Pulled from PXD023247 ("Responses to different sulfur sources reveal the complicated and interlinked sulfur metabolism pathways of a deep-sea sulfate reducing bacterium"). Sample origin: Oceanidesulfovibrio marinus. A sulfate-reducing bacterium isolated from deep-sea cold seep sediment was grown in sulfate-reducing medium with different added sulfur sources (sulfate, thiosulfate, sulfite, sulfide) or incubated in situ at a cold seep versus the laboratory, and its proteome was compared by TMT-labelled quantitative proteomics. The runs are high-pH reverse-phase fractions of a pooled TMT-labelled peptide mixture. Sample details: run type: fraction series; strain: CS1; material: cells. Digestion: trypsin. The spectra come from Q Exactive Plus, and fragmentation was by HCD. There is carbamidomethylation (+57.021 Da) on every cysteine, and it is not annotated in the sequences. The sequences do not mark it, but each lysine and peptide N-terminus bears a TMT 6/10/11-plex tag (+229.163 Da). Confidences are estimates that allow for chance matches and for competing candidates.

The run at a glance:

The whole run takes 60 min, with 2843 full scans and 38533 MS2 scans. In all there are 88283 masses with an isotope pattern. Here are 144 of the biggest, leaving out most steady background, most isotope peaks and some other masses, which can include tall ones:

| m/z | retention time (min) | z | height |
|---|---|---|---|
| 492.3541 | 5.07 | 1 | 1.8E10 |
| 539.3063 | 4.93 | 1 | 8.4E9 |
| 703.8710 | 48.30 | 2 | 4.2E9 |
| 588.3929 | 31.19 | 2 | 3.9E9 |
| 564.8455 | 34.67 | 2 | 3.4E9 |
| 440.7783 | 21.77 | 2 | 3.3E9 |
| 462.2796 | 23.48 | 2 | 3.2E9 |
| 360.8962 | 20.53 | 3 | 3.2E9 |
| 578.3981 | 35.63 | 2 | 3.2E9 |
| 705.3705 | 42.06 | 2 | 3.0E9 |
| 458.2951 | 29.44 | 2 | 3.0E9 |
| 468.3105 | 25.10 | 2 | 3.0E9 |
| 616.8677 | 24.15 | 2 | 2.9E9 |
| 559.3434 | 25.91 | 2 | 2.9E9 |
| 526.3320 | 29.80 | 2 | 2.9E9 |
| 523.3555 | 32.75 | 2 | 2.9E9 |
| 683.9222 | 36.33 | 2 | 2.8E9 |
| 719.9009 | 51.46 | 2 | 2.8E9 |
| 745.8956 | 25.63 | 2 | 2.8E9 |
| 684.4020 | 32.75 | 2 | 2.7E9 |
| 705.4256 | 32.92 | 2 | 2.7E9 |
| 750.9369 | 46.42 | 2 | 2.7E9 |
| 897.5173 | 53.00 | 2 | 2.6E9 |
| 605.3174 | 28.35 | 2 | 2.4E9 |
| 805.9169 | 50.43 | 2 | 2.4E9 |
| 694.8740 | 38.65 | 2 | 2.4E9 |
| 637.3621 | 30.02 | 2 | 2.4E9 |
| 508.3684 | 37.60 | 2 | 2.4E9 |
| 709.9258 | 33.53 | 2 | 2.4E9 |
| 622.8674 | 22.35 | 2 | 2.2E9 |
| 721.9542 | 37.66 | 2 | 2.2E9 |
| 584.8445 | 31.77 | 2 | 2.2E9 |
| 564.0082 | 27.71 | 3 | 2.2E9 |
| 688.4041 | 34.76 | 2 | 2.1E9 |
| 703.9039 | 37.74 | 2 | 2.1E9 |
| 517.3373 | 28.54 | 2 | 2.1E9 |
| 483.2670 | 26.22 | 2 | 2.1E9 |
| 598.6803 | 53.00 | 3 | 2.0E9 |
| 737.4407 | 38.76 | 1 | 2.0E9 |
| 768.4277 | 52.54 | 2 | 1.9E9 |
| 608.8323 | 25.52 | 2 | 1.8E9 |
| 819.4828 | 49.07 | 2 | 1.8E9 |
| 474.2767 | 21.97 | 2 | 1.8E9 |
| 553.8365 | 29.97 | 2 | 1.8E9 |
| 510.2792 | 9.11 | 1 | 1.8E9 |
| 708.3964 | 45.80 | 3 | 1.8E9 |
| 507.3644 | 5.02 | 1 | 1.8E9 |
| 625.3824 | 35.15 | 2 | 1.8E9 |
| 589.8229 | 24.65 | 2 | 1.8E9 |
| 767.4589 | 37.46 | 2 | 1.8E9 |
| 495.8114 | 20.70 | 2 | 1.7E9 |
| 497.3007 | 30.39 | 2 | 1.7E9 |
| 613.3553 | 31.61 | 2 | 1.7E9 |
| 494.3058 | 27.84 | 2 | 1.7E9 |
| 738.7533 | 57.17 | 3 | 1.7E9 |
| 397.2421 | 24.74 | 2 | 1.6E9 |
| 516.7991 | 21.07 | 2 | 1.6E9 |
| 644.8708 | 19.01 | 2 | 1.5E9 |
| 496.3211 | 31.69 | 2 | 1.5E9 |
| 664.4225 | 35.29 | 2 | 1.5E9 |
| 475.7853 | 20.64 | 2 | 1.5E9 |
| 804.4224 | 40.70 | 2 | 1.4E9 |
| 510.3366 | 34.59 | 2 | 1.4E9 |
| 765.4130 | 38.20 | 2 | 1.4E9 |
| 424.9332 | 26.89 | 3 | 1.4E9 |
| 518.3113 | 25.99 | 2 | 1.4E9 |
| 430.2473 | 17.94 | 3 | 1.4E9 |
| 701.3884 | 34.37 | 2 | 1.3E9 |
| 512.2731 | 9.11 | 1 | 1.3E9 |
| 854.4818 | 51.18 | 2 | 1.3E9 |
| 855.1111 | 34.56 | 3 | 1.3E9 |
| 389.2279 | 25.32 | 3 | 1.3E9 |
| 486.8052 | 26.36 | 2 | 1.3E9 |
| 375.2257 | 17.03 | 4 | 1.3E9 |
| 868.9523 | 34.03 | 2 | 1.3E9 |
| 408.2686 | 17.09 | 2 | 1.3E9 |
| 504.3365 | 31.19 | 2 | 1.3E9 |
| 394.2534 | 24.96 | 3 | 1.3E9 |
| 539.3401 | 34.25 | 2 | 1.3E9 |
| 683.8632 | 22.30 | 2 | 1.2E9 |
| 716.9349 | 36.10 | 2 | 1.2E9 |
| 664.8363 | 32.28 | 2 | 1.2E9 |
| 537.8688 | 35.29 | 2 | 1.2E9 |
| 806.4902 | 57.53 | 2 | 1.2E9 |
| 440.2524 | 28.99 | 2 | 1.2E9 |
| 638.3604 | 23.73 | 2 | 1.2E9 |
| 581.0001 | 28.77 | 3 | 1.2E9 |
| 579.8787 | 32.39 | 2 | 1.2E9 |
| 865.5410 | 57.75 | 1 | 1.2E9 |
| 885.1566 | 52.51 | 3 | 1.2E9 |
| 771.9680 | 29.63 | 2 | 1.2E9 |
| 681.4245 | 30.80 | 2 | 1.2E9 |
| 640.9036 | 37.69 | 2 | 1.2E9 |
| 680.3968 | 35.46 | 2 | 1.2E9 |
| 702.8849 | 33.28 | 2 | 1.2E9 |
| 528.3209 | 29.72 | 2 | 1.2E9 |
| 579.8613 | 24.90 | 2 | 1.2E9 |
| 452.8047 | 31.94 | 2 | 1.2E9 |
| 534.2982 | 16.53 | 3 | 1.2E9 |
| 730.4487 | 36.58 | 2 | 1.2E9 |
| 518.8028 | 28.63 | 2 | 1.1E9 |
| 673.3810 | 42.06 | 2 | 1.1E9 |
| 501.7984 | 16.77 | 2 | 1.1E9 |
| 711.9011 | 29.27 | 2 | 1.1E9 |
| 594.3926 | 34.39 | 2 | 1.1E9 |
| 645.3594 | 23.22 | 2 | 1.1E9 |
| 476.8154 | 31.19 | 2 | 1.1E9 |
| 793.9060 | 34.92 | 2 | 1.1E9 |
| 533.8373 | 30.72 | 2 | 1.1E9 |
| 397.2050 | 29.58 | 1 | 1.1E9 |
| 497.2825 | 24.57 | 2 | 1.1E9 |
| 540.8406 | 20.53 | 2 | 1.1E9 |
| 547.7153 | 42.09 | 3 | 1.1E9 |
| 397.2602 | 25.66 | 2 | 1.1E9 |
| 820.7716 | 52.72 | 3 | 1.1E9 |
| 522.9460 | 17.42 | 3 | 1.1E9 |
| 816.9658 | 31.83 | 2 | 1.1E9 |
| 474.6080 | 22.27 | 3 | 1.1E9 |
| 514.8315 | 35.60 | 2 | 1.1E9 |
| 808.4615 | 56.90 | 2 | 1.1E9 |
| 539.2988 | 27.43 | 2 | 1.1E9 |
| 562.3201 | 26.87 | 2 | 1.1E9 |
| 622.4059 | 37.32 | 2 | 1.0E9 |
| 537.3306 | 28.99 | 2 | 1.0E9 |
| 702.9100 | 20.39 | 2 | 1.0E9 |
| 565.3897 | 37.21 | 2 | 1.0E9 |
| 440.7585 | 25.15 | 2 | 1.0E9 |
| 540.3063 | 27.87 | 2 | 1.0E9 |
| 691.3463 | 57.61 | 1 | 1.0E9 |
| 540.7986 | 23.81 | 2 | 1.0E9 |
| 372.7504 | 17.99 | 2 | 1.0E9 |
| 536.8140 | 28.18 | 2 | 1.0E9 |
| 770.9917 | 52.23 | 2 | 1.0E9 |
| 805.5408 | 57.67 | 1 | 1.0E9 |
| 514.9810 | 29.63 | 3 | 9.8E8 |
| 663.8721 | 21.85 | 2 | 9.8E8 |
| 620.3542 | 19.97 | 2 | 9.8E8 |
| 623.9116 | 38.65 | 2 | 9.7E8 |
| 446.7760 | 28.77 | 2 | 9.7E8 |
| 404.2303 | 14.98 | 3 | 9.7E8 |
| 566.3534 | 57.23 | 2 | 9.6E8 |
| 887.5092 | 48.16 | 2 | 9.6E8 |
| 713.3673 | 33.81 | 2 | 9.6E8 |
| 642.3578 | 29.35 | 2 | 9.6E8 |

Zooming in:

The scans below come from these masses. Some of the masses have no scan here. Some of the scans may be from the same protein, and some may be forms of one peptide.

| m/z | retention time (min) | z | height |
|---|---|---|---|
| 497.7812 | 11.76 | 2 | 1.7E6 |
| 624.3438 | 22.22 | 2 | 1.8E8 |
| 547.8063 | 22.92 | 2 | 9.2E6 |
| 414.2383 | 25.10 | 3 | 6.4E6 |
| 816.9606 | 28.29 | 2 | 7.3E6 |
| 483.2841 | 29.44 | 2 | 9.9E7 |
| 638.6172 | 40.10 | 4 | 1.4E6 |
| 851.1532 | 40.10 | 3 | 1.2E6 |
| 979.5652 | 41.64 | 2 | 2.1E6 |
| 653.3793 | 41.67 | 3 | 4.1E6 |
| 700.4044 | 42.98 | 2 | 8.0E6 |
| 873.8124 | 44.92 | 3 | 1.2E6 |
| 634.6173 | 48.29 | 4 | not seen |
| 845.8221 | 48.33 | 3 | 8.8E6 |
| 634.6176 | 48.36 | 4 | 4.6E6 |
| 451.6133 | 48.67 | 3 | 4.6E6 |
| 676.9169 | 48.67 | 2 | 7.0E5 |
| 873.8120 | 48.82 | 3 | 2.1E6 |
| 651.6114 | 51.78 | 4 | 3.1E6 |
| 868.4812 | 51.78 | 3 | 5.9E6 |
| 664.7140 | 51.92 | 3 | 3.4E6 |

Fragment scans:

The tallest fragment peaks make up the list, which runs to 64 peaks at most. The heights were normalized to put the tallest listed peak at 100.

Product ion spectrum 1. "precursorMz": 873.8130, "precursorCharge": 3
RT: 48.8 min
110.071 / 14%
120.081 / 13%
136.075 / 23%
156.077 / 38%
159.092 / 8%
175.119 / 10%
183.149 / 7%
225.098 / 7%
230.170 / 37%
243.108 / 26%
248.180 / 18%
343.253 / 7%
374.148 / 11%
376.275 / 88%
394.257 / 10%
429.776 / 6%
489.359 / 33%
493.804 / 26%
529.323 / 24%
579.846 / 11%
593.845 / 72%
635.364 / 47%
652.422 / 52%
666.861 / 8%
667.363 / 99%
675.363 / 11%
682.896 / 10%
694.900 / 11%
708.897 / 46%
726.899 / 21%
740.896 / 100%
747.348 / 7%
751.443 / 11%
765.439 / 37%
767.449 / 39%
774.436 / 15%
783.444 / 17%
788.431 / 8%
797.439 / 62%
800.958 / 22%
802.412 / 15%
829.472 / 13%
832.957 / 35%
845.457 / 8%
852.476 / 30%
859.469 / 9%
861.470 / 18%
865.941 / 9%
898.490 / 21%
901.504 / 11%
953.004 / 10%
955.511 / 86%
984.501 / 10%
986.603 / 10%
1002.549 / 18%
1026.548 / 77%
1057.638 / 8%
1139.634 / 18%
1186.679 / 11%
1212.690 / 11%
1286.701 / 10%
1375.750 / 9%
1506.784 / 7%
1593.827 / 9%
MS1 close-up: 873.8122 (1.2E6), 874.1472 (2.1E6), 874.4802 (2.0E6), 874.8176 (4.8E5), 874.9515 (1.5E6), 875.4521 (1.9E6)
Likeliest peptide: KAEAQAEM[+15.9949]FLAGMDYIK [near certain]
Protein: Periplasmic heavy metal sensor (E8L03_18870, A0ABX6NJV0)
Fragment matches: [(376.275, "y1"), (489.359, "y2"), (652.422, "y3"), (767.449, "y4"), (898.490, "y5"), (955.511, "y6"), (1026.548, "y7"), (1139.634, "y8"), (1286.701, "y9"), (394.257, "b3^2"), (429.776, "b4^2"), (986.603, "b5"), (493.804, "b5^2"), (1057.638, "b6"), (529.323, "b6^2"), (1186.679, "b7"), (593.845, "b7^2"), (667.363, "b8^2"), (740.896, "b9^2"), (797.439, "b10^2"), (832.957, "b11^2"), (861.470, "b12^2"), (984.501, "b14^2"), (788.431, "b10-18^2"), (852.476, "precursor-64^3"), (120.081, "imm(F)"), (136.075, "imm(Y)"), (230.170, "intact tag")]

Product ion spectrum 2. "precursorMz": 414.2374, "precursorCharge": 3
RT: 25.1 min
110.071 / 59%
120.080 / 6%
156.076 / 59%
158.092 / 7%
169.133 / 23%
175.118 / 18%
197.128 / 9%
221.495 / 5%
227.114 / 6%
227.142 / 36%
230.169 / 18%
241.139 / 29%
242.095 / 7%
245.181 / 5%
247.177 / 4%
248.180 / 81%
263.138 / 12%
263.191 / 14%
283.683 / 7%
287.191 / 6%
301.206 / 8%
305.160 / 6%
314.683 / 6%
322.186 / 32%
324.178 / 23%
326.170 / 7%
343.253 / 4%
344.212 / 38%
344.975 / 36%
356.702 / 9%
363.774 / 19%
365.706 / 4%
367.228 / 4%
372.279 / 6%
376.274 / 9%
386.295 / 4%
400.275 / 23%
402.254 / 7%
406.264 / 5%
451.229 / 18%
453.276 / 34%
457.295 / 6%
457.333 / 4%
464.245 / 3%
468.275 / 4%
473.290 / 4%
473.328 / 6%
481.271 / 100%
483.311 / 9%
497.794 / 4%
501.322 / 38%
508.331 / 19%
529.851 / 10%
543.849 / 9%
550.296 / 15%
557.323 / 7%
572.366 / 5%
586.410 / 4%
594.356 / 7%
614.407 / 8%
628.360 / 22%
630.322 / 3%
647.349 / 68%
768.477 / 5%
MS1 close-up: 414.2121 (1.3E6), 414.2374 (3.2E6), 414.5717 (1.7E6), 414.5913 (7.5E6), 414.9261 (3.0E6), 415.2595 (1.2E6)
Likeliest peptide: NHLPVEFR [near certain]
Protein: PAS domain-containing protein (DQK91_01835, A0A6P1ZLK2)
Fragment matches: [(175.118, "y1"), (322.186, "y2"), (451.229, "y3"), (550.296, "y4"), (647.349, "y5"), (324.178, "y5^2"), (344.212, "b1"), (481.271, "b2"), (241.139, "b2^2"), (594.356, "b3"), (158.092, "y1-17"), (305.160, "y2-17"), (630.322, "y5-17"), (464.245, "b2-17"), (453.276, "a2"), (169.133, "int. PV-28"), (197.128, "int. PV"), (326.170, "int. PVE"), (110.071, "imm(H)"), (120.080, "imm(F)"), (230.169, "intact tag")]

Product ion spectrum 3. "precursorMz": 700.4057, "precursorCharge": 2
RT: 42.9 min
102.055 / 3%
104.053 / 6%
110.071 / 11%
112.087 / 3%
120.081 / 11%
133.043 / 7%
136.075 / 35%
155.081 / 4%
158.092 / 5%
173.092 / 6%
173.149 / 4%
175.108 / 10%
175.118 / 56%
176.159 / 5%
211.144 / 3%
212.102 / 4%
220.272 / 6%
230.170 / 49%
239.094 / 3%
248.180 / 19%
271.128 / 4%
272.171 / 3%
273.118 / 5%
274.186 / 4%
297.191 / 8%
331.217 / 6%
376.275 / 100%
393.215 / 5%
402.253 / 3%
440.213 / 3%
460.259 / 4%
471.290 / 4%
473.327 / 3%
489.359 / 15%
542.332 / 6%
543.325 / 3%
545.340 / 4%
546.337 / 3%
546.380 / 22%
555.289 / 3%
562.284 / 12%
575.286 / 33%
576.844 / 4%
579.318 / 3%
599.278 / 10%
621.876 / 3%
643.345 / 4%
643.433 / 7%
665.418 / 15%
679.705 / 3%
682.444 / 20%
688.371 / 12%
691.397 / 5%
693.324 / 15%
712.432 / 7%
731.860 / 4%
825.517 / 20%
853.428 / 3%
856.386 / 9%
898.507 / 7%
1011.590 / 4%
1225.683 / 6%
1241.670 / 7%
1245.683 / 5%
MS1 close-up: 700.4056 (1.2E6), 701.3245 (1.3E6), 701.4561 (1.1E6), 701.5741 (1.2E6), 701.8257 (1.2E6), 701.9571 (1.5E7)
Likeliest peptide: TEDIPLLVDR [near certain]
Protein: PAS domain-containing protein (DQK91_01835, A0A6P1ZLK2)
Fragment matches: [(175.118, "y1"), (712.432, "y6"), (825.517, "y7"), (331.217, "b1"), (460.259, "b2"), (575.286, "b3"), (688.371, "b4"), (898.507, "b6"), (1011.590, "b7"), (1225.683, "b9"), (158.092, "y1-17"), (273.118, "y2-17"), (691.397, "precursor-18^2"), (102.055, "imm(E)"), (112.087, "imm(R-17)"), (230.170, "intact tag")]

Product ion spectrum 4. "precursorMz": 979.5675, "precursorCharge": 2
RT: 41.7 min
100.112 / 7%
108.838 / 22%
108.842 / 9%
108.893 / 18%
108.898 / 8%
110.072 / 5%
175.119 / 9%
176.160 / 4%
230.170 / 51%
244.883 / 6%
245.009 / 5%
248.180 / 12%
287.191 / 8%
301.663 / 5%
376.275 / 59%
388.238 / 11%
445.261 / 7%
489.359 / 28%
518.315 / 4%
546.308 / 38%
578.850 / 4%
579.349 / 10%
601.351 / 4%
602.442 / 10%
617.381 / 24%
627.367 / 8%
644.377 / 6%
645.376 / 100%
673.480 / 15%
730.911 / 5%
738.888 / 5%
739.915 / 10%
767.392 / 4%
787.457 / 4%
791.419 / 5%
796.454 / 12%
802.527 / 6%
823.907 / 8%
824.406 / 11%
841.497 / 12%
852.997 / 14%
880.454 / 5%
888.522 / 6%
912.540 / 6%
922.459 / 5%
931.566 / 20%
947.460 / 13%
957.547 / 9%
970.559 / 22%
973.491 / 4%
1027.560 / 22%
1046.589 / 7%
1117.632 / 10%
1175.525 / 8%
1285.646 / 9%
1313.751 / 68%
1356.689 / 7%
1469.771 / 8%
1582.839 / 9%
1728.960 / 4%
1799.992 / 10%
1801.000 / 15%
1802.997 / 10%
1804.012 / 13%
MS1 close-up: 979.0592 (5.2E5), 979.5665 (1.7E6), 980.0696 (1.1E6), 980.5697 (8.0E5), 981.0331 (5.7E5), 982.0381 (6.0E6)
Likeliest peptide: GTGTVPVADEEALLK [near certain]
Protein: Aldehyde ferredoxin oxidoreductase (E8L03_11255, A0ABX6NFT8)
Fragment matches: [(376.275, "y1"), (489.359, "y2"), (602.442, "y3"), (673.480, "y4"), (802.527, "y5"), (931.566, "y6"), (1046.589, "y7"), (1117.632, "y8"), (1313.751, "y10"), (287.191, "b1"), (388.238, "b2"), (445.261, "b3"), (546.308, "b4"), (645.376, "b5"), (841.497, "b7"), (912.540, "b8"), (1027.560, "b9"), (1285.646, "b11"), (1356.689, "b12"), (1469.771, "b13"), (1582.839, "b14"), (627.367, "b5-18"), (518.315, "a4"), (617.381, "a5"), (970.559, "precursor-18^2"), (230.170, "intact tag")]

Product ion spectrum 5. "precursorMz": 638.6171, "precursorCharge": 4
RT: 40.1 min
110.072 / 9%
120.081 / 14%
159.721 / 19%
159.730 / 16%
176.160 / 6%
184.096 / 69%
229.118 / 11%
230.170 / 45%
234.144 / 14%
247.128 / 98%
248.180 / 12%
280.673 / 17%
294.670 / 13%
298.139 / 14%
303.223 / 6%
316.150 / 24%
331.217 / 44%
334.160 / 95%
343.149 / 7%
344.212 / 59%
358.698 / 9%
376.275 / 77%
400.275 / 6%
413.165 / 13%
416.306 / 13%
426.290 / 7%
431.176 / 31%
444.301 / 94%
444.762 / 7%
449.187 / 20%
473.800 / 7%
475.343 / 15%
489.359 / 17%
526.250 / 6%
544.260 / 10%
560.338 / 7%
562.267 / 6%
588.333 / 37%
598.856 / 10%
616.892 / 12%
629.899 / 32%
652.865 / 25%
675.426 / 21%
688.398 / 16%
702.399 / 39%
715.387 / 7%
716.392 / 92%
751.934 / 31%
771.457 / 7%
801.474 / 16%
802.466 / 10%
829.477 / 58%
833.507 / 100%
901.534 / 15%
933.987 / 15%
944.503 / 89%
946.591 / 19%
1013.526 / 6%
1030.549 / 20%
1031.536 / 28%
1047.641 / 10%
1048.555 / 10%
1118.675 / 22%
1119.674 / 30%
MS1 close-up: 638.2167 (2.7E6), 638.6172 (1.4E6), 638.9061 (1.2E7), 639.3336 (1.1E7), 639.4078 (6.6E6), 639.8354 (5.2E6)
Likeliest peptide: ADKDVPYGVVVGAM[+15.9949]GEIK [very likely]
Protein: ExbD/TolR family protein (E8L03_17795, A0ABX6NJ95)
Fragment matches: [(376.275, "y1"), (489.359, "y2"), (675.426, "y4"), (444.762, "b4^2"), (652.865, "b8^2"), (702.399, "b9^2"), (751.934, "b10^2"), (801.474, "b11^2"), (230.170, "intact tag")]

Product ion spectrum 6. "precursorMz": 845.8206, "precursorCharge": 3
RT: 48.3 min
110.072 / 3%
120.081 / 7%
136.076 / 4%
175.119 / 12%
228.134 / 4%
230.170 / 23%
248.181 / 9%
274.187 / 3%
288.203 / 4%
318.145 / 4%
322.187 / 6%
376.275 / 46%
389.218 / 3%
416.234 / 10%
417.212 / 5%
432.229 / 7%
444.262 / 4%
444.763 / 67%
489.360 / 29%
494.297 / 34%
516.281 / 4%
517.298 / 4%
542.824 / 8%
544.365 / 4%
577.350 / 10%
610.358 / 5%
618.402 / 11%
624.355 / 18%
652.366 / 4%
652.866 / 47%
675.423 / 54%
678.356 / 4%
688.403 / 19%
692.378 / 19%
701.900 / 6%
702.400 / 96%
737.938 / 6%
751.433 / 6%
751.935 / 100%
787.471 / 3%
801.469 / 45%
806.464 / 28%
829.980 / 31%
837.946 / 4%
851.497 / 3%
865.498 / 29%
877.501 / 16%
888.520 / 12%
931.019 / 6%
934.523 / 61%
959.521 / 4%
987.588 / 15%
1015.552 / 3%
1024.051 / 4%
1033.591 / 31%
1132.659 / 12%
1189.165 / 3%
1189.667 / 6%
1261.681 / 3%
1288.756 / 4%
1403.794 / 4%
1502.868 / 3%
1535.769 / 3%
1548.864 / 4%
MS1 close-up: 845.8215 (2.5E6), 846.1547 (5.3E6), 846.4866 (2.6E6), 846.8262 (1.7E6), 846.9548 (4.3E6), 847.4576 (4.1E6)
Against scan 5, the neutral mass is about 16.00 Da lighter. The peaks in common include that scan's b4^2, b8^2, b9^2, b10^2, b11^2, y1, y2 and y4.
Likeliest peptide: ADKDVPYGVVVGAMGEIK [near certain]
Protein: ExbD/TolR family protein (E8L03_17795, A0ABX6NJ95)
Fragment matches: [(376.275, "y1"), (489.360, "y2"), (618.402, "y3"), (675.423, "y4"), (806.464, "y5"), (877.501, "y6"), (934.523, "y7"), (1033.591, "y8"), (517.298, "y8^2"), (1132.659, "y9"), (1288.756, "y11"), (1548.864, "y13"), (416.234, "b2"), (888.520, "b4"), (444.763, "b4^2"), (987.588, "b5"), (494.297, "b5^2"), (542.824, "b6^2"), (624.355, "b7^2"), (652.866, "b8^2"), (1403.794, "b9"), (702.400, "b9^2"), (1502.868, "b10"), (751.935, "b10^2"), (801.469, "b11^2"), (829.980, "b12^2"), (865.498, "b13^2"), (931.019, "b14^2"), (959.521, "b15^2"), (1024.051, "b16^2"), (228.134, "int. VGA"), (318.145, "int. PYG"), (417.212, "int. VPYG"), (516.281, "int. PYGVV"), (136.076, "imm(Y)"), (230.170, "intact tag")]

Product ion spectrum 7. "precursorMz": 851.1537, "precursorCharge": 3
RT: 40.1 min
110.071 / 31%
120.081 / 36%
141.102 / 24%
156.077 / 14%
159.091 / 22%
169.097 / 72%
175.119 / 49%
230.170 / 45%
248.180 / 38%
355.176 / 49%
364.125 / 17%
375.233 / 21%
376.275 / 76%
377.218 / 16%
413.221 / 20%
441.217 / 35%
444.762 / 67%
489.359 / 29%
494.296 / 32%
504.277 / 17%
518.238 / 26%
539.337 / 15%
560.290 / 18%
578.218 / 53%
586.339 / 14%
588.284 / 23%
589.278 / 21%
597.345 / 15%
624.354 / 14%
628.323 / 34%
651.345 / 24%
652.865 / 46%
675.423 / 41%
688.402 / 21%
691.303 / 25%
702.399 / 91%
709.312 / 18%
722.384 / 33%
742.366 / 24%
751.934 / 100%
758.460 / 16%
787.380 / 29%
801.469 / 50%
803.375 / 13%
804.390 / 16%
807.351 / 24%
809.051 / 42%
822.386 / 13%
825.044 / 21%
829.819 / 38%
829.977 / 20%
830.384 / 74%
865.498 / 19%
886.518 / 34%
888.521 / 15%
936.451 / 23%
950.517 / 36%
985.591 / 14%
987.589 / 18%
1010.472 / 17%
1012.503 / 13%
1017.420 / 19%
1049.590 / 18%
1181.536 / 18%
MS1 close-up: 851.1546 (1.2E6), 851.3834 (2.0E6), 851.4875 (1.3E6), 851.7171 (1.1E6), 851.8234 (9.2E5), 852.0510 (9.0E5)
Same neutral mass as scan 5, in a different charge state and at about the same time. Shared peaks include that scan's b4^2, b8^2, b9^2, b10^2, b11^2, y1, y2 and y4.
Likeliest peptide: ADKDVPYGVVVGAM[+15.9949]GEIK [near certain]
Protein: ExbD/TolR family protein (E8L03_17795, A0ABX6NJ95)
Fragment matches: [(376.275, "y1"), (489.359, "y2"), (675.423, "y4"), (950.517, "y7"), (1049.590, "y8"), (888.521, "b4"), (444.762, "b4^2"), (987.589, "b5"), (494.296, "b5^2"), (624.354, "b7^2"), (652.865, "b8^2"), (702.399, "b9^2"), (751.934, "b10^2"), (801.469, "b11^2"), (829.977, "b12^2"), (865.498, "b13^2"), (758.460, "y5-64"), (886.518, "y7-64"), (985.591, "y8-64"), (829.819, "precursor-64^3"), (230.170, "intact tag")]

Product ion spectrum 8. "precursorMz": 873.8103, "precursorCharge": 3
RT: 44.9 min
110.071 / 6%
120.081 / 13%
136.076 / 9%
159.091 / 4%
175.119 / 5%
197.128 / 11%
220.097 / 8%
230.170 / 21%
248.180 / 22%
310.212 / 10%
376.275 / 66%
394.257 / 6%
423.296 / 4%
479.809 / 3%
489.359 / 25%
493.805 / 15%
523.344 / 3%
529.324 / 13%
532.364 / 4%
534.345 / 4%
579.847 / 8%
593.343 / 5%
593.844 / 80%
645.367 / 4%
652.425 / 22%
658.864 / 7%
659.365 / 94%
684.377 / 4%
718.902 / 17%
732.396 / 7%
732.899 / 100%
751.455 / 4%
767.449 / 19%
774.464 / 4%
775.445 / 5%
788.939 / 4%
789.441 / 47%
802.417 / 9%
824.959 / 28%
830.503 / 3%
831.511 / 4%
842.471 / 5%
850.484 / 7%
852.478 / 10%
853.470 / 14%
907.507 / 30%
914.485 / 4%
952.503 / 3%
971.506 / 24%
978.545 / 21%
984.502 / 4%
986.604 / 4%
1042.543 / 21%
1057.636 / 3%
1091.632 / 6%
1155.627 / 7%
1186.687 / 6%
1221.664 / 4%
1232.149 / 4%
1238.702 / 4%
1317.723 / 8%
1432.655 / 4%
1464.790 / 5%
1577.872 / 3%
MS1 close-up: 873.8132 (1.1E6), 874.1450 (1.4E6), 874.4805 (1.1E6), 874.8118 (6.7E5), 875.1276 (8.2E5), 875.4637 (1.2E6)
Same precursor as scan 1, but 4 min earlier. A modification may sit on another residue here, which would move the fragments between the two sites. Recurring here: scan 1's b6^2, b7, b7^2, b14^2, y1, y2, y3 and y4.
Likeliest peptide: KAEAQAEMFLAGM[+15.9949]DYIK [near certain]
Protein: Periplasmic heavy metal sensor (E8L03_18870, A0ABX6NJV0)
Fragment matches: [(376.275, "y1"), (489.359, "y2"), (652.425, "y3"), (767.449, "y4"), (914.485, "y5"), (971.506, "y6"), (1042.543, "y7"), (1155.627, "y8"), (394.257, "b3^2"), (986.604, "b5"), (493.805, "b5^2"), (1057.636, "b6"), (529.324, "b6^2"), (1186.687, "b7"), (593.844, "b7^2"), (1317.723, "b8"), (659.365, "b8^2"), (1464.790, "b9"), (732.899, "b9^2"), (1577.872, "b10"), (789.441, "b10^2"), (824.959, "b11^2"), (853.470, "b12^2"), (984.502, "b14^2"), (850.484, "y5-64"), (907.507, "y6-64"), (978.545, "y7-64"), (1091.632, "y8-64"), (1238.702, "y9-64"), (852.478, "precursor-64^3"), (120.081, "imm(F)"), (136.076, "imm(Y)"), (230.170, "intact tag")]

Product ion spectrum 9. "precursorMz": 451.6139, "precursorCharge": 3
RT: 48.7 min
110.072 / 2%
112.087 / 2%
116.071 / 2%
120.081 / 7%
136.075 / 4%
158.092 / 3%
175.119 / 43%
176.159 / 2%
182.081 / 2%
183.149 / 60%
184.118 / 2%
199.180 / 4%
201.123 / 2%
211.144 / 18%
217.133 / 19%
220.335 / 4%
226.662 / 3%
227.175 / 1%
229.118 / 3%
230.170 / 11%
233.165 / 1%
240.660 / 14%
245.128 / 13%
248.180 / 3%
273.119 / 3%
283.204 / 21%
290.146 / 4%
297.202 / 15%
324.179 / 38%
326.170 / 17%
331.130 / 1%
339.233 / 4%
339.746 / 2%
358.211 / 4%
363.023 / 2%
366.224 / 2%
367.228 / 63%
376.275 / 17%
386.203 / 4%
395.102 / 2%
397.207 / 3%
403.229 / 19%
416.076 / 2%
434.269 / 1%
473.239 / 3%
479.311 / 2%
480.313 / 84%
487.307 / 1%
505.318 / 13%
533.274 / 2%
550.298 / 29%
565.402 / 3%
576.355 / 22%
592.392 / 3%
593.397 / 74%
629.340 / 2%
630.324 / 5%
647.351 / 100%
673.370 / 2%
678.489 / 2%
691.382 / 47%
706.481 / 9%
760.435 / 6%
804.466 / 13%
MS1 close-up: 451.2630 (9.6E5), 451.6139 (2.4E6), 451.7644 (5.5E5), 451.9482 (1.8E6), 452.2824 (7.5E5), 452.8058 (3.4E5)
Likeliest peptide: HILIPFLDR [near certain]
Protein: Paraslipin (E8L03_07715, A0ABX6NDZ1)
Fragment matches: [(175.119, "y1"), (290.146, "y2"), (403.229, "y3"), (550.298, "y4"), (647.351, "y5"), (324.179, "y5^2"), (760.435, "y6"), (367.228, "b1"), (184.118, "b1^2"), (480.313, "b2"), (240.660, "b2^2"), (593.397, "b3"), (297.202, "b3^2"), (706.481, "b4"), (158.092, "y1-17"), (273.119, "y2-17"), (386.203, "y3-17"), (533.274, "y4-17"), (629.340, "y5-18"), (630.324, "y5-17"), (339.233, "a1"), (565.402, "a3"), (678.489, "a4"), (183.149, "int. IP-28"), (199.180, "int. IL-28"), (201.123, "int. LD-28"), (211.144, "int. IP"), (217.133, "int. PF-28"), (227.175, "int. IL"), (229.118, "int. LD"), (245.128, "int. PF"), (358.211, "int. IPF"), (473.239, "int. PFLD"), (110.072, "imm(H)"), (112.087, "imm(R-17)"), (120.081, "imm(F)"), (230.170, "intact tag")]

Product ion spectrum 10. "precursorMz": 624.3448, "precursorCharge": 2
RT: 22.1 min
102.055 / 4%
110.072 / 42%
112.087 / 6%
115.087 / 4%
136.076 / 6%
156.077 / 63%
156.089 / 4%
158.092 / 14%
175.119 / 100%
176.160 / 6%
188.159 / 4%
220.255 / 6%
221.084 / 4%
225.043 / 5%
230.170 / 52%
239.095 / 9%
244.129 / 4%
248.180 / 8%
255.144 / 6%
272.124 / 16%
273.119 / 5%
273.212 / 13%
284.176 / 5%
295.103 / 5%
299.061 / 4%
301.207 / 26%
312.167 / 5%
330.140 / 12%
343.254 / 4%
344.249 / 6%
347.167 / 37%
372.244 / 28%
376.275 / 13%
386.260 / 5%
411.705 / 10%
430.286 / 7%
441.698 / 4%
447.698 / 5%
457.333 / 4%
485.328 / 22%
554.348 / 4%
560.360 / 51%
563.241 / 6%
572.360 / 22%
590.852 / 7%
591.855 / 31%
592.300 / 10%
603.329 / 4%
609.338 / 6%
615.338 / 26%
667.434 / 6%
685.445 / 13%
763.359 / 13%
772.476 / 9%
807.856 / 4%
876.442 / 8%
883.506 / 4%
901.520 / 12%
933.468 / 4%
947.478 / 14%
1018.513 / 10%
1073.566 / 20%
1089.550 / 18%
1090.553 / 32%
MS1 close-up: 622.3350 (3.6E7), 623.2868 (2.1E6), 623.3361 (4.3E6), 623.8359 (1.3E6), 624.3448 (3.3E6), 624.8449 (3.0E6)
Likeliest peptide: AAISISEGDR [near certain]
Protein: Paraslipin (E8L03_07715, A0ABX6NDZ1)
Fragment matches: [(175.119, "y1"), (347.167, "y3"), (563.241, "y5"), (763.359, "y7"), (876.442, "y8"), (947.478, "y9"), (301.207, "b1"), (372.244, "b2"), (485.328, "b3"), (572.360, "b4"), (685.445, "b5"), (772.476, "b6"), (901.520, "b7"), (1073.566, "b9"), (158.092, "y1-17"), (273.119, "y2-17"), (330.140, "y3-17"), (554.348, "b4-18"), (667.434, "b5-18"), (883.506, "b7-18"), (273.212, "a1"), (344.249, "a2"), (457.333, "a3"), (615.338, "precursor-18^2"), (102.055, "imm(E)"), (112.087, "imm(R-17)"), (230.170, "intact tag")]

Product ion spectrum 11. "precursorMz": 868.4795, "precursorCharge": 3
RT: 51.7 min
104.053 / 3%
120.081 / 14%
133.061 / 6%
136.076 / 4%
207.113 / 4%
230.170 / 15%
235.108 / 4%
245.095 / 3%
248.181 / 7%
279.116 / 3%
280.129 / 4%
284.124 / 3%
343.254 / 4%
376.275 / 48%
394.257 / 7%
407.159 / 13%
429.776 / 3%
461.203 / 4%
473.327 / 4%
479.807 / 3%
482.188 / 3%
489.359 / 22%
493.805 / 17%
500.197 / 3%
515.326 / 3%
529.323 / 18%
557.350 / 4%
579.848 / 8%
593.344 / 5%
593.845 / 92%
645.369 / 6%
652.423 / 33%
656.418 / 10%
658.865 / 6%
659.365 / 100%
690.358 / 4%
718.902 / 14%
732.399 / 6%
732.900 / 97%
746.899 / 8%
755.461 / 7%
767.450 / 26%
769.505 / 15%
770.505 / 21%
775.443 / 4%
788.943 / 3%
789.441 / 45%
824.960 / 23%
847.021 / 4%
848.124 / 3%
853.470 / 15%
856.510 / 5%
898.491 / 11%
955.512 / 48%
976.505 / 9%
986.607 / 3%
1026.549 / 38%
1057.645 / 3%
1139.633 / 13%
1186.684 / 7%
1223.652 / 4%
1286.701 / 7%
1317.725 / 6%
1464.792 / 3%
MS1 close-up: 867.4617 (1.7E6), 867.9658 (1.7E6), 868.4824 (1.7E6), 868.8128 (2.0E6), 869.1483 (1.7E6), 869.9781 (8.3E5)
Compared with scan 8, this peptide measures about 15.99 Da lighter. The peaks in common include that scan's b9^2, b10^2, b11^2, b12^2, y1, y2, y3 and y4. Moved by the same mass, divided by the ion's charge: that scan's b14^2 to 976.505, y5 to 898.491, y6 to 955.512, y7 to 1026.549, y8 to 1139.633.
Likeliest peptide: KAEAQAEMFLAGMDYIK [near certain]
Protein: Periplasmic heavy metal sensor (E8L03_18870, A0ABX6NJV0)
Fragment matches: [(376.275, "y1"), (489.359, "y2"), (652.423, "y3"), (767.450, "y4"), (898.491, "y5"), (955.512, "y6"), (1026.549, "y7"), (1139.633, "y8"), (1286.701, "y9"), (394.257, "b3^2"), (429.776, "b4^2"), (986.607, "b5"), (493.805, "b5^2"), (1057.645, "b6"), (529.323, "b6^2"), (1186.684, "b7"), (593.845, "b7^2"), (1317.725, "b8"), (659.365, "b8^2"), (1464.792, "b9"), (732.900, "b9^2"), (789.441, "b10^2"), (824.960, "b11^2"), (853.470, "b12^2"), (976.505, "b14^2"), (769.505, "b3-18"), (279.116, "int. MF"), (104.053, "imm(M)"), (120.081, "imm(F)"), (136.076, "imm(Y)"), (230.170, "intact tag")]

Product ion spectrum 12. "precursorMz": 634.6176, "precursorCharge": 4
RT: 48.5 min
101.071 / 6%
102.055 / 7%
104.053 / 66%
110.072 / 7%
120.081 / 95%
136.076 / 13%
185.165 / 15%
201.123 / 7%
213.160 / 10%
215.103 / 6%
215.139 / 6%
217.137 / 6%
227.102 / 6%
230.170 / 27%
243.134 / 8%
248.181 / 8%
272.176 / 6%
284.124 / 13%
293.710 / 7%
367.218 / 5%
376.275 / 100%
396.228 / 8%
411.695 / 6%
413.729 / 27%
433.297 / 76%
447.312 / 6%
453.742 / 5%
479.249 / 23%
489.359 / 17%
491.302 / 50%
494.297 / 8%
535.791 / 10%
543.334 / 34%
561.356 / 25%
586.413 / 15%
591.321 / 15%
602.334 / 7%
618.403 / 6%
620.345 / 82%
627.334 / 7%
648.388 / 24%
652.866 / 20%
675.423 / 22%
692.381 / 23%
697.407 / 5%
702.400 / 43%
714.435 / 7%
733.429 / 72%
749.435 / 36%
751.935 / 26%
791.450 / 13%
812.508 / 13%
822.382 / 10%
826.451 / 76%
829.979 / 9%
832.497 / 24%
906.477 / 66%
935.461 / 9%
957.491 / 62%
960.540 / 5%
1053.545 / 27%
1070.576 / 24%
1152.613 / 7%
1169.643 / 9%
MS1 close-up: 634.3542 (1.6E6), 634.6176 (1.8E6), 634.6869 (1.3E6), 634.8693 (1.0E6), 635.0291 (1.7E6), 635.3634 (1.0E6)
The same neutral mass as scan 6, at another charge and at about the same time. Shared peaks include that scan's b8^2, b9^2, b10^2, b12^2, y1, y2, y3 and y4.
Likeliest peptide: ADKDVPYGVVVGAMGEIK [near certain]
Protein: ExbD/TolR family protein (E8L03_17795, A0ABX6NJ95)
Fragment matches: [(376.275, "y1"), (489.359, "y2"), (618.403, "y3"), (675.423, "y4"), (494.297, "b5^2"), (652.866, "b8^2"), (702.400, "b9^2"), (751.935, "b10^2"), (829.979, "b12^2"), (102.055, "imm(E)"), (104.053, "imm(M)"), (136.076, "imm(Y)"), (230.170, "intact tag")]
Likely interfering peptide: AIEPGEMLVIEDK [z=3] - y2 491.302, b3 543.334, y3 620.345, b5 697.407, y4 733.429, b6 826.451, y5 832.497, b7 957.491, b8 1070.576, b9 1169.643

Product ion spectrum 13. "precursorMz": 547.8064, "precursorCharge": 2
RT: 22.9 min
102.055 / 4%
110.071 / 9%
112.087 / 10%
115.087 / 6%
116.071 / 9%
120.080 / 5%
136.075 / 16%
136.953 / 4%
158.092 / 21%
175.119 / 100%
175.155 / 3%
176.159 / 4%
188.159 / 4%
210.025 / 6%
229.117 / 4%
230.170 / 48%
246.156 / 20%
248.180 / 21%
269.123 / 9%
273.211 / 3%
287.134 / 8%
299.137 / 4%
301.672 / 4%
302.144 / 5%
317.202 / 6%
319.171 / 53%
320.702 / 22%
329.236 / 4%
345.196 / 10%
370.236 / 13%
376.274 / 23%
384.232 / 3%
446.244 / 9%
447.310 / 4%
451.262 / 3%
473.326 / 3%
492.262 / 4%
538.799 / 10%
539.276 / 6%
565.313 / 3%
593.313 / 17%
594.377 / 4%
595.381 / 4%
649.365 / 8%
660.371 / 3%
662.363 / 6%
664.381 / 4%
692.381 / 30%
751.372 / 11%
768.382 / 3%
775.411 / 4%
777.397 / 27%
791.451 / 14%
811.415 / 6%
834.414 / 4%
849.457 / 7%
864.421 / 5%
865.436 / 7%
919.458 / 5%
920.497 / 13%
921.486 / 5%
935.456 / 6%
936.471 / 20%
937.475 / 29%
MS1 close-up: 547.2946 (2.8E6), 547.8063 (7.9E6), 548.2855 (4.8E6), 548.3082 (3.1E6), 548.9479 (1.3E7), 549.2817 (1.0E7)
Likeliest peptide: SEFVVER [near certain]
Protein: Paraslipin (E8L03_07715, A0ABX6NDZ1)
Fragment matches: [(175.119, "y1"), (649.365, "y5"), (317.202, "b1"), (446.244, "b2"), (593.313, "b3"), (692.381, "b4"), (791.451, "b5"), (920.497, "b6"), (158.092, "y1-17"), (287.134, "y2-17"), (565.313, "a3"), (664.381, "a4"), (538.799, "precursor-18^2"), (102.055, "imm(E)"), (112.087, "imm(R-17)"), (120.080, "imm(F)"), (230.170, "intact tag")]

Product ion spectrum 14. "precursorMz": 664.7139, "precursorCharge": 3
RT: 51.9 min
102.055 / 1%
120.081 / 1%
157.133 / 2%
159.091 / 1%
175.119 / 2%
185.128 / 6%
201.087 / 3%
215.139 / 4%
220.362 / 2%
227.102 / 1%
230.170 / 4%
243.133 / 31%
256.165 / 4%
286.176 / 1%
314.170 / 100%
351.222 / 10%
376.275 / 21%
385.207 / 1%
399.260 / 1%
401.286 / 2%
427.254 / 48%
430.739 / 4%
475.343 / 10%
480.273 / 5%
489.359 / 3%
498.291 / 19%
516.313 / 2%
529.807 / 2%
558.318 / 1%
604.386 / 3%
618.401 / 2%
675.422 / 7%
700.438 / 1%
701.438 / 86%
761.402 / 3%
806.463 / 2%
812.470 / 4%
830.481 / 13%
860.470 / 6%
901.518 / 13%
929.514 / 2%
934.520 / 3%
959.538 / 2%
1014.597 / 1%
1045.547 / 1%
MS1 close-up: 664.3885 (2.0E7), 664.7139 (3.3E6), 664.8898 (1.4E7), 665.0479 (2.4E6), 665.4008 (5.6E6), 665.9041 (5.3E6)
Against scan 6, the neutral mass is about 543.32 Da lighter. Recurring here: scan 6's y1, y2, y3, y4, y5 and y7. Moved by the same mass: scan 6's b9 to 860.470 (b6 here), b10 to 959.538 (b7 here).
Likeliest peptide: DVPYGVVVGAMGEIK [very likely]
Protein: ExbD/TolR family protein (E8L03_17795, A0ABX6NJ95)
Fragment matches: [(376.275, "y1"), (489.359, "y2"), (618.401, "y3"), (675.422, "y4"), (806.463, "y5"), (934.520, "y7"), (761.402, "b5"), (860.470, "b6"), (959.538, "b7"), (430.739, "y6-17^2"), (558.318, "y9-17^2"), (102.055, "imm(E)"), (230.170, "intact tag")]

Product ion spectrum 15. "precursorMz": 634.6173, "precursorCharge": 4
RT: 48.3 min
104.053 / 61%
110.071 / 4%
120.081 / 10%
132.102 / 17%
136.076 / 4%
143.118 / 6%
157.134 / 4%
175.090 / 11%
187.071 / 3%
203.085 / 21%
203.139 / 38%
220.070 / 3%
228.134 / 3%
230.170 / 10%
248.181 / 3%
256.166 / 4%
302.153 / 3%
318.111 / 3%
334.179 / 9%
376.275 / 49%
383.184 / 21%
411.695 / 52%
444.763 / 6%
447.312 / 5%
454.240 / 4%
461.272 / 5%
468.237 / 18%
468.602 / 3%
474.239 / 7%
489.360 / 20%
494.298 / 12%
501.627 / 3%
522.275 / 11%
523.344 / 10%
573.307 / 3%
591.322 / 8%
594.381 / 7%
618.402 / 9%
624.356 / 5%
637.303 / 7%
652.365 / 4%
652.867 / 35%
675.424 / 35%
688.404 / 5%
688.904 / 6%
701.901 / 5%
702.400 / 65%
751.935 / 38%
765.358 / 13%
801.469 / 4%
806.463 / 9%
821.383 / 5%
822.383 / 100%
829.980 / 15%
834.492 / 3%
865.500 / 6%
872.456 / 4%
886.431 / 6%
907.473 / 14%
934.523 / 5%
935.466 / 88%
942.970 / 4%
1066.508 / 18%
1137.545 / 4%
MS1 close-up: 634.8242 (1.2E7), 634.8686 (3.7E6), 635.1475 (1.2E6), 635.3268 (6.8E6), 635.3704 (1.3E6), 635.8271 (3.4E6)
Same neutral mass as scan 6, at another charge and at about the same time. The peaks in common include that scan's b12^2, b13^2, y1, y2, y3, y4, y5 and y7.
Likeliest peptide: ADKDVPYGVVVGAMGEIK [near certain]
Protein: ExbD/TolR family protein (E8L03_17795, A0ABX6NJ95)
Fragment matches: [(376.275, "y1"), (489.360, "y2"), (618.402, "y3"), (675.424, "y4"), (806.463, "y5"), (934.523, "y7"), (444.763, "b4^2"), (494.298, "b5^2"), (624.356, "b7^2"), (652.867, "b8^2"), (702.400, "b9^2"), (751.935, "b10^2"), (801.469, "b11^2"), (829.980, "b12^2"), (865.500, "b13^2"), (228.134, "int. VGA"), (256.166, "int. GVV"), (318.111, "int. MGE"), (104.053, "imm(M)"), (136.076, "imm(Y)"), (230.170, "intact tag")]

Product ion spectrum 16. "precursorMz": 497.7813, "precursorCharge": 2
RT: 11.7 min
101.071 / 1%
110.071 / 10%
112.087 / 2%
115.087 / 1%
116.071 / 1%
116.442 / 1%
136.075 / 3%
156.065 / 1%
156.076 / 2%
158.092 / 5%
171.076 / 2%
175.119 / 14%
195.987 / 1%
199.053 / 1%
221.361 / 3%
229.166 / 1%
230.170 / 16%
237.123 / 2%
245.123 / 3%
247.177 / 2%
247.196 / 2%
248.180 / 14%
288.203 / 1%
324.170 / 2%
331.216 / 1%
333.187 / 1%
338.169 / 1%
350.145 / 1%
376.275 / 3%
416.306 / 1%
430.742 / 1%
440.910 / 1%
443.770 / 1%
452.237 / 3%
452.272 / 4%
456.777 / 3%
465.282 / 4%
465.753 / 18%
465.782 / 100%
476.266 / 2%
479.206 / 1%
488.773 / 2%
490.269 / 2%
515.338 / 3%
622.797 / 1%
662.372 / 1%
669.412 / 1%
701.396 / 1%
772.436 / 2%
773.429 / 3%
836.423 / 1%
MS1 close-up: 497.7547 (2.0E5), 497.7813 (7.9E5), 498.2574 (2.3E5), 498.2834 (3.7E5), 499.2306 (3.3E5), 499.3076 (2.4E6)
Likeliest peptide: TLAM[+15.9949]ASR [very likely]
Protein: Peptidase M48 Ste24p (E8L03_19925, A0ABX6NK60)
Fragment matches: [(175.119, "y1"), (333.187, "y3"), (331.216, "b1"), (515.338, "b3"), (662.372, "b4"), (158.092, "y1-17"), (245.123, "y2-17"), (669.412, "b5-64"), (416.306, "a2"), (465.782, "precursor-64^2"), (488.773, "precursor-18^2"), (112.087, "imm(R-17)"), (230.170, "intact tag")]

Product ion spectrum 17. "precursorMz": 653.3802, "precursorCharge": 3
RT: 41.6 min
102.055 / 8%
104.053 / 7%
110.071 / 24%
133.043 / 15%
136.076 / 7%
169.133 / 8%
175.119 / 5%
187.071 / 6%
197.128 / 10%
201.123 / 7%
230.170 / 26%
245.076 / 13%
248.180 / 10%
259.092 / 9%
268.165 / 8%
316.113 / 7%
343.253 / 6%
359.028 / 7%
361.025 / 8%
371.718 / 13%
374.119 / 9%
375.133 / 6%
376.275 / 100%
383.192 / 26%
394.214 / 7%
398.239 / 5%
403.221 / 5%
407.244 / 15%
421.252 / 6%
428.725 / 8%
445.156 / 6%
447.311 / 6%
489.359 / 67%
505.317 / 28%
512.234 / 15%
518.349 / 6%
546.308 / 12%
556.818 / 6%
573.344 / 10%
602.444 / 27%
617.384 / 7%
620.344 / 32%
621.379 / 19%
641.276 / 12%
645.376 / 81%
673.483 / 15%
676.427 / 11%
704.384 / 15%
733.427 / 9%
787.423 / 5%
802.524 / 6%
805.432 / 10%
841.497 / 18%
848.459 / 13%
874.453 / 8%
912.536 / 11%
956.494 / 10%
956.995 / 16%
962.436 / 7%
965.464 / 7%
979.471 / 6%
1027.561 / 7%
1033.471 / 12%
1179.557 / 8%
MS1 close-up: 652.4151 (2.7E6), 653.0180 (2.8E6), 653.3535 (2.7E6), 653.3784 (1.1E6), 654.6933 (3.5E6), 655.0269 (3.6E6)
Same neutral mass as scan 4, in a different charge state and at about the same time. Shared peaks include that scan's b7, b8, b9, y1, y2, y3, y4 and y5.
Likeliest peptide: GTGTVPVADEEALLK [near certain]
Protein: Aldehyde ferredoxin oxidoreductase (E8L03_11255, A0ABX6NFT8)
Fragment matches: [(376.275, "y1"), (489.359, "y2"), (602.444, "y3"), (673.483, "y4"), (802.524, "y5"), (546.308, "b4"), (645.376, "b5"), (841.497, "b7"), (912.536, "b8"), (1027.561, "b9"), (617.384, "a5"), (268.165, "int. PVA"), (316.113, "int. ADE"), (374.119, "int. DEE"), (383.192, "int. PVAD"), (445.156, "int. ADEE"), (512.234, "int. PVADE"), (641.276, "int. PVADEE"), (102.055, "imm(E)"), (230.170, "intact tag")]

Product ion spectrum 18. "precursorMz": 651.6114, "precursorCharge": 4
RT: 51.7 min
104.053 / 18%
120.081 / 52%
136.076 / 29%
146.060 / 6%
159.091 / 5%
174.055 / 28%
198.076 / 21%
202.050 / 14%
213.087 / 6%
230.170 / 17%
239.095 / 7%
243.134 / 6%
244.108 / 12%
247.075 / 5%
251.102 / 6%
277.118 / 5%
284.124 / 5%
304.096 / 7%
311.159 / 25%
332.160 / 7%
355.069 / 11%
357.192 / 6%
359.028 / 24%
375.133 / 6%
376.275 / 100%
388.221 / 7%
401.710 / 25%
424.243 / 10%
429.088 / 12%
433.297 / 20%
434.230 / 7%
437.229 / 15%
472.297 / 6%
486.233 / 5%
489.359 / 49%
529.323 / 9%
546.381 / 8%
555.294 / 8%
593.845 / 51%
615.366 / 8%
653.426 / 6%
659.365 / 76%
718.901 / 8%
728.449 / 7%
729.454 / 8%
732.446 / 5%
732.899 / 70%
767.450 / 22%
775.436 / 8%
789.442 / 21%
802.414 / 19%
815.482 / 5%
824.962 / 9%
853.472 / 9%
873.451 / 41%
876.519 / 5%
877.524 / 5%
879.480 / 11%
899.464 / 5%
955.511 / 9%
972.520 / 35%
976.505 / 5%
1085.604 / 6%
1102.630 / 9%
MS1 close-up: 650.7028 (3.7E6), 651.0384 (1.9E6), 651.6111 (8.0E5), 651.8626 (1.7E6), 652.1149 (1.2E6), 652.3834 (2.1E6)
The same neutral mass as scan 11, at another charge and at about the same time. Shared peaks include scan 11's b10^2, b11^2, b12^2, b14^2, y1, y2, y4 and y6.
Likeliest peptide: KAEAQAEMFLAGMDYIK [near certain]
Protein: Periplasmic heavy metal sensor (E8L03_18870, A0ABX6NJV0)
Fragment matches: [(376.275, "y1"), (489.359, "y2"), (767.450, "y4"), (955.511, "y6"), (873.451, "y13^2"), (529.323, "b6^2"), (593.845, "b7^2"), (659.365, "b8^2"), (732.899, "b9^2"), (789.442, "b10^2"), (824.962, "b11^2"), (853.472, "b12^2"), (976.505, "b14^2"), (247.075, "int. MD"), (304.096, "int. GMD"), (375.133, "int. AGMD"), (104.053, "imm(M)"), (120.081, "imm(F)"), (136.076, "imm(Y)"), (230.170, "intact tag")]

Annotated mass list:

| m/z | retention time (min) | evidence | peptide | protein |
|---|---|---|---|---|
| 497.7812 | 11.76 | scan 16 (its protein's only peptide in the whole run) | TLAM[+15.9949]ASR | Peptidase M48 Ste24p (A0ABX6NK60) (rests on one peptide) |
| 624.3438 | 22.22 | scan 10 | AAISISEGDR | Paraslipin (A0ABX6NDZ1) |
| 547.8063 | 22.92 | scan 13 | SEFVVER | Paraslipin (A0ABX6NDZ1) |
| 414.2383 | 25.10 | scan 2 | NHLPVEFR | PAS domain-containing protein (A0A6P1ZLK2) |
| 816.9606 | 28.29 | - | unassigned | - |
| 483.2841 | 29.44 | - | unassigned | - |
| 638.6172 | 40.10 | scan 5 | ADKDVPYGVVVGAM[+15.9949]GEIK | ExbD/TolR family protein (A0ABX6NJ95) |
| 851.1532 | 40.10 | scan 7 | ADKDVPYGVVVGAM[+15.9949]GEIK | ExbD/TolR family protein (A0ABX6NJ95) |
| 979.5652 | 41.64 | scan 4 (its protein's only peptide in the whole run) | GTGTVPVADEEALLK | Aldehyde ferredoxin oxidoreductase (A0ABX6NFT8) (rests on one peptide) |
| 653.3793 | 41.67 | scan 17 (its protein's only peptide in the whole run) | GTGTVPVADEEALLK | Aldehyde ferredoxin oxidoreductase (A0ABX6NFT8) (rests on one peptide) |
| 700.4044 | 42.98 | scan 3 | TEDIPLLVDR | PAS domain-containing protein (A0A6P1ZLK2) |
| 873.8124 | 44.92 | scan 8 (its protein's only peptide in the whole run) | KAEAQAEMFLAGM[+15.9949]DYIK | Periplasmic heavy metal sensor (A0ABX6NJV0) (rests on one peptide) |
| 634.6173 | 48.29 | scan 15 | ADKDVPYGVVVGAMGEIK | ExbD/TolR family protein (A0ABX6NJ95) |
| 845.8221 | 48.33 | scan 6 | ADKDVPYGVVVGAMGEIK | ExbD/TolR family protein (A0ABX6NJ95) |
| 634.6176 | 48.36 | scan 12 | ADKDVPYGVVVGAMGEIK | ExbD/TolR family protein (A0ABX6NJ95) |
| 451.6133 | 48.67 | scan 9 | HILIPFLDR | Paraslipin (A0ABX6NDZ1) |
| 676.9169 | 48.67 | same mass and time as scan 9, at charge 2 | HILIPFLDR | Paraslipin (A0ABX6NDZ1) |
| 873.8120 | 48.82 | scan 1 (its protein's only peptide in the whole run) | KAEAQAEM[+15.9949]FLAGMDYIK | Periplasmic heavy metal sensor (A0ABX6NJV0) (rests on one peptide) |
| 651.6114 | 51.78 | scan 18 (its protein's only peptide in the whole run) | KAEAQAEMFLAGMDYIK | Periplasmic heavy metal sensor (A0ABX6NJV0) (rests on one peptide) |
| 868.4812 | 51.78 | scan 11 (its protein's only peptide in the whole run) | KAEAQAEMFLAGMDYIK | Periplasmic heavy metal sensor (A0ABX6NJV0) (rests on one peptide) |
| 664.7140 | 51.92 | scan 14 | DVPYGVVVGAMGEIK | ExbD/TolR family protein (A0ABX6NJ95) |

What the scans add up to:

- Scans 2 and 3: 2 peptides of PAS domain-containing protein (DQK91_01835, A0A6P1ZLK2). These scans cover residues 432-441 and 496-503 of its 568 residues.
- Scans 5, 6, 7, 12, 14 and 15: 2 peptides of ExbD/TolR family protein (E8L03_17795, A0ABX6NJ95). These scans cover residues 103-120 of its 165 residues.
- Scans 9, 10 and 13: 3 peptides of Paraslipin (E8L03_07715, A0ABX6NDZ1). These scans cover residues 30-36, 49-57 and 187-196 of its 310 residues.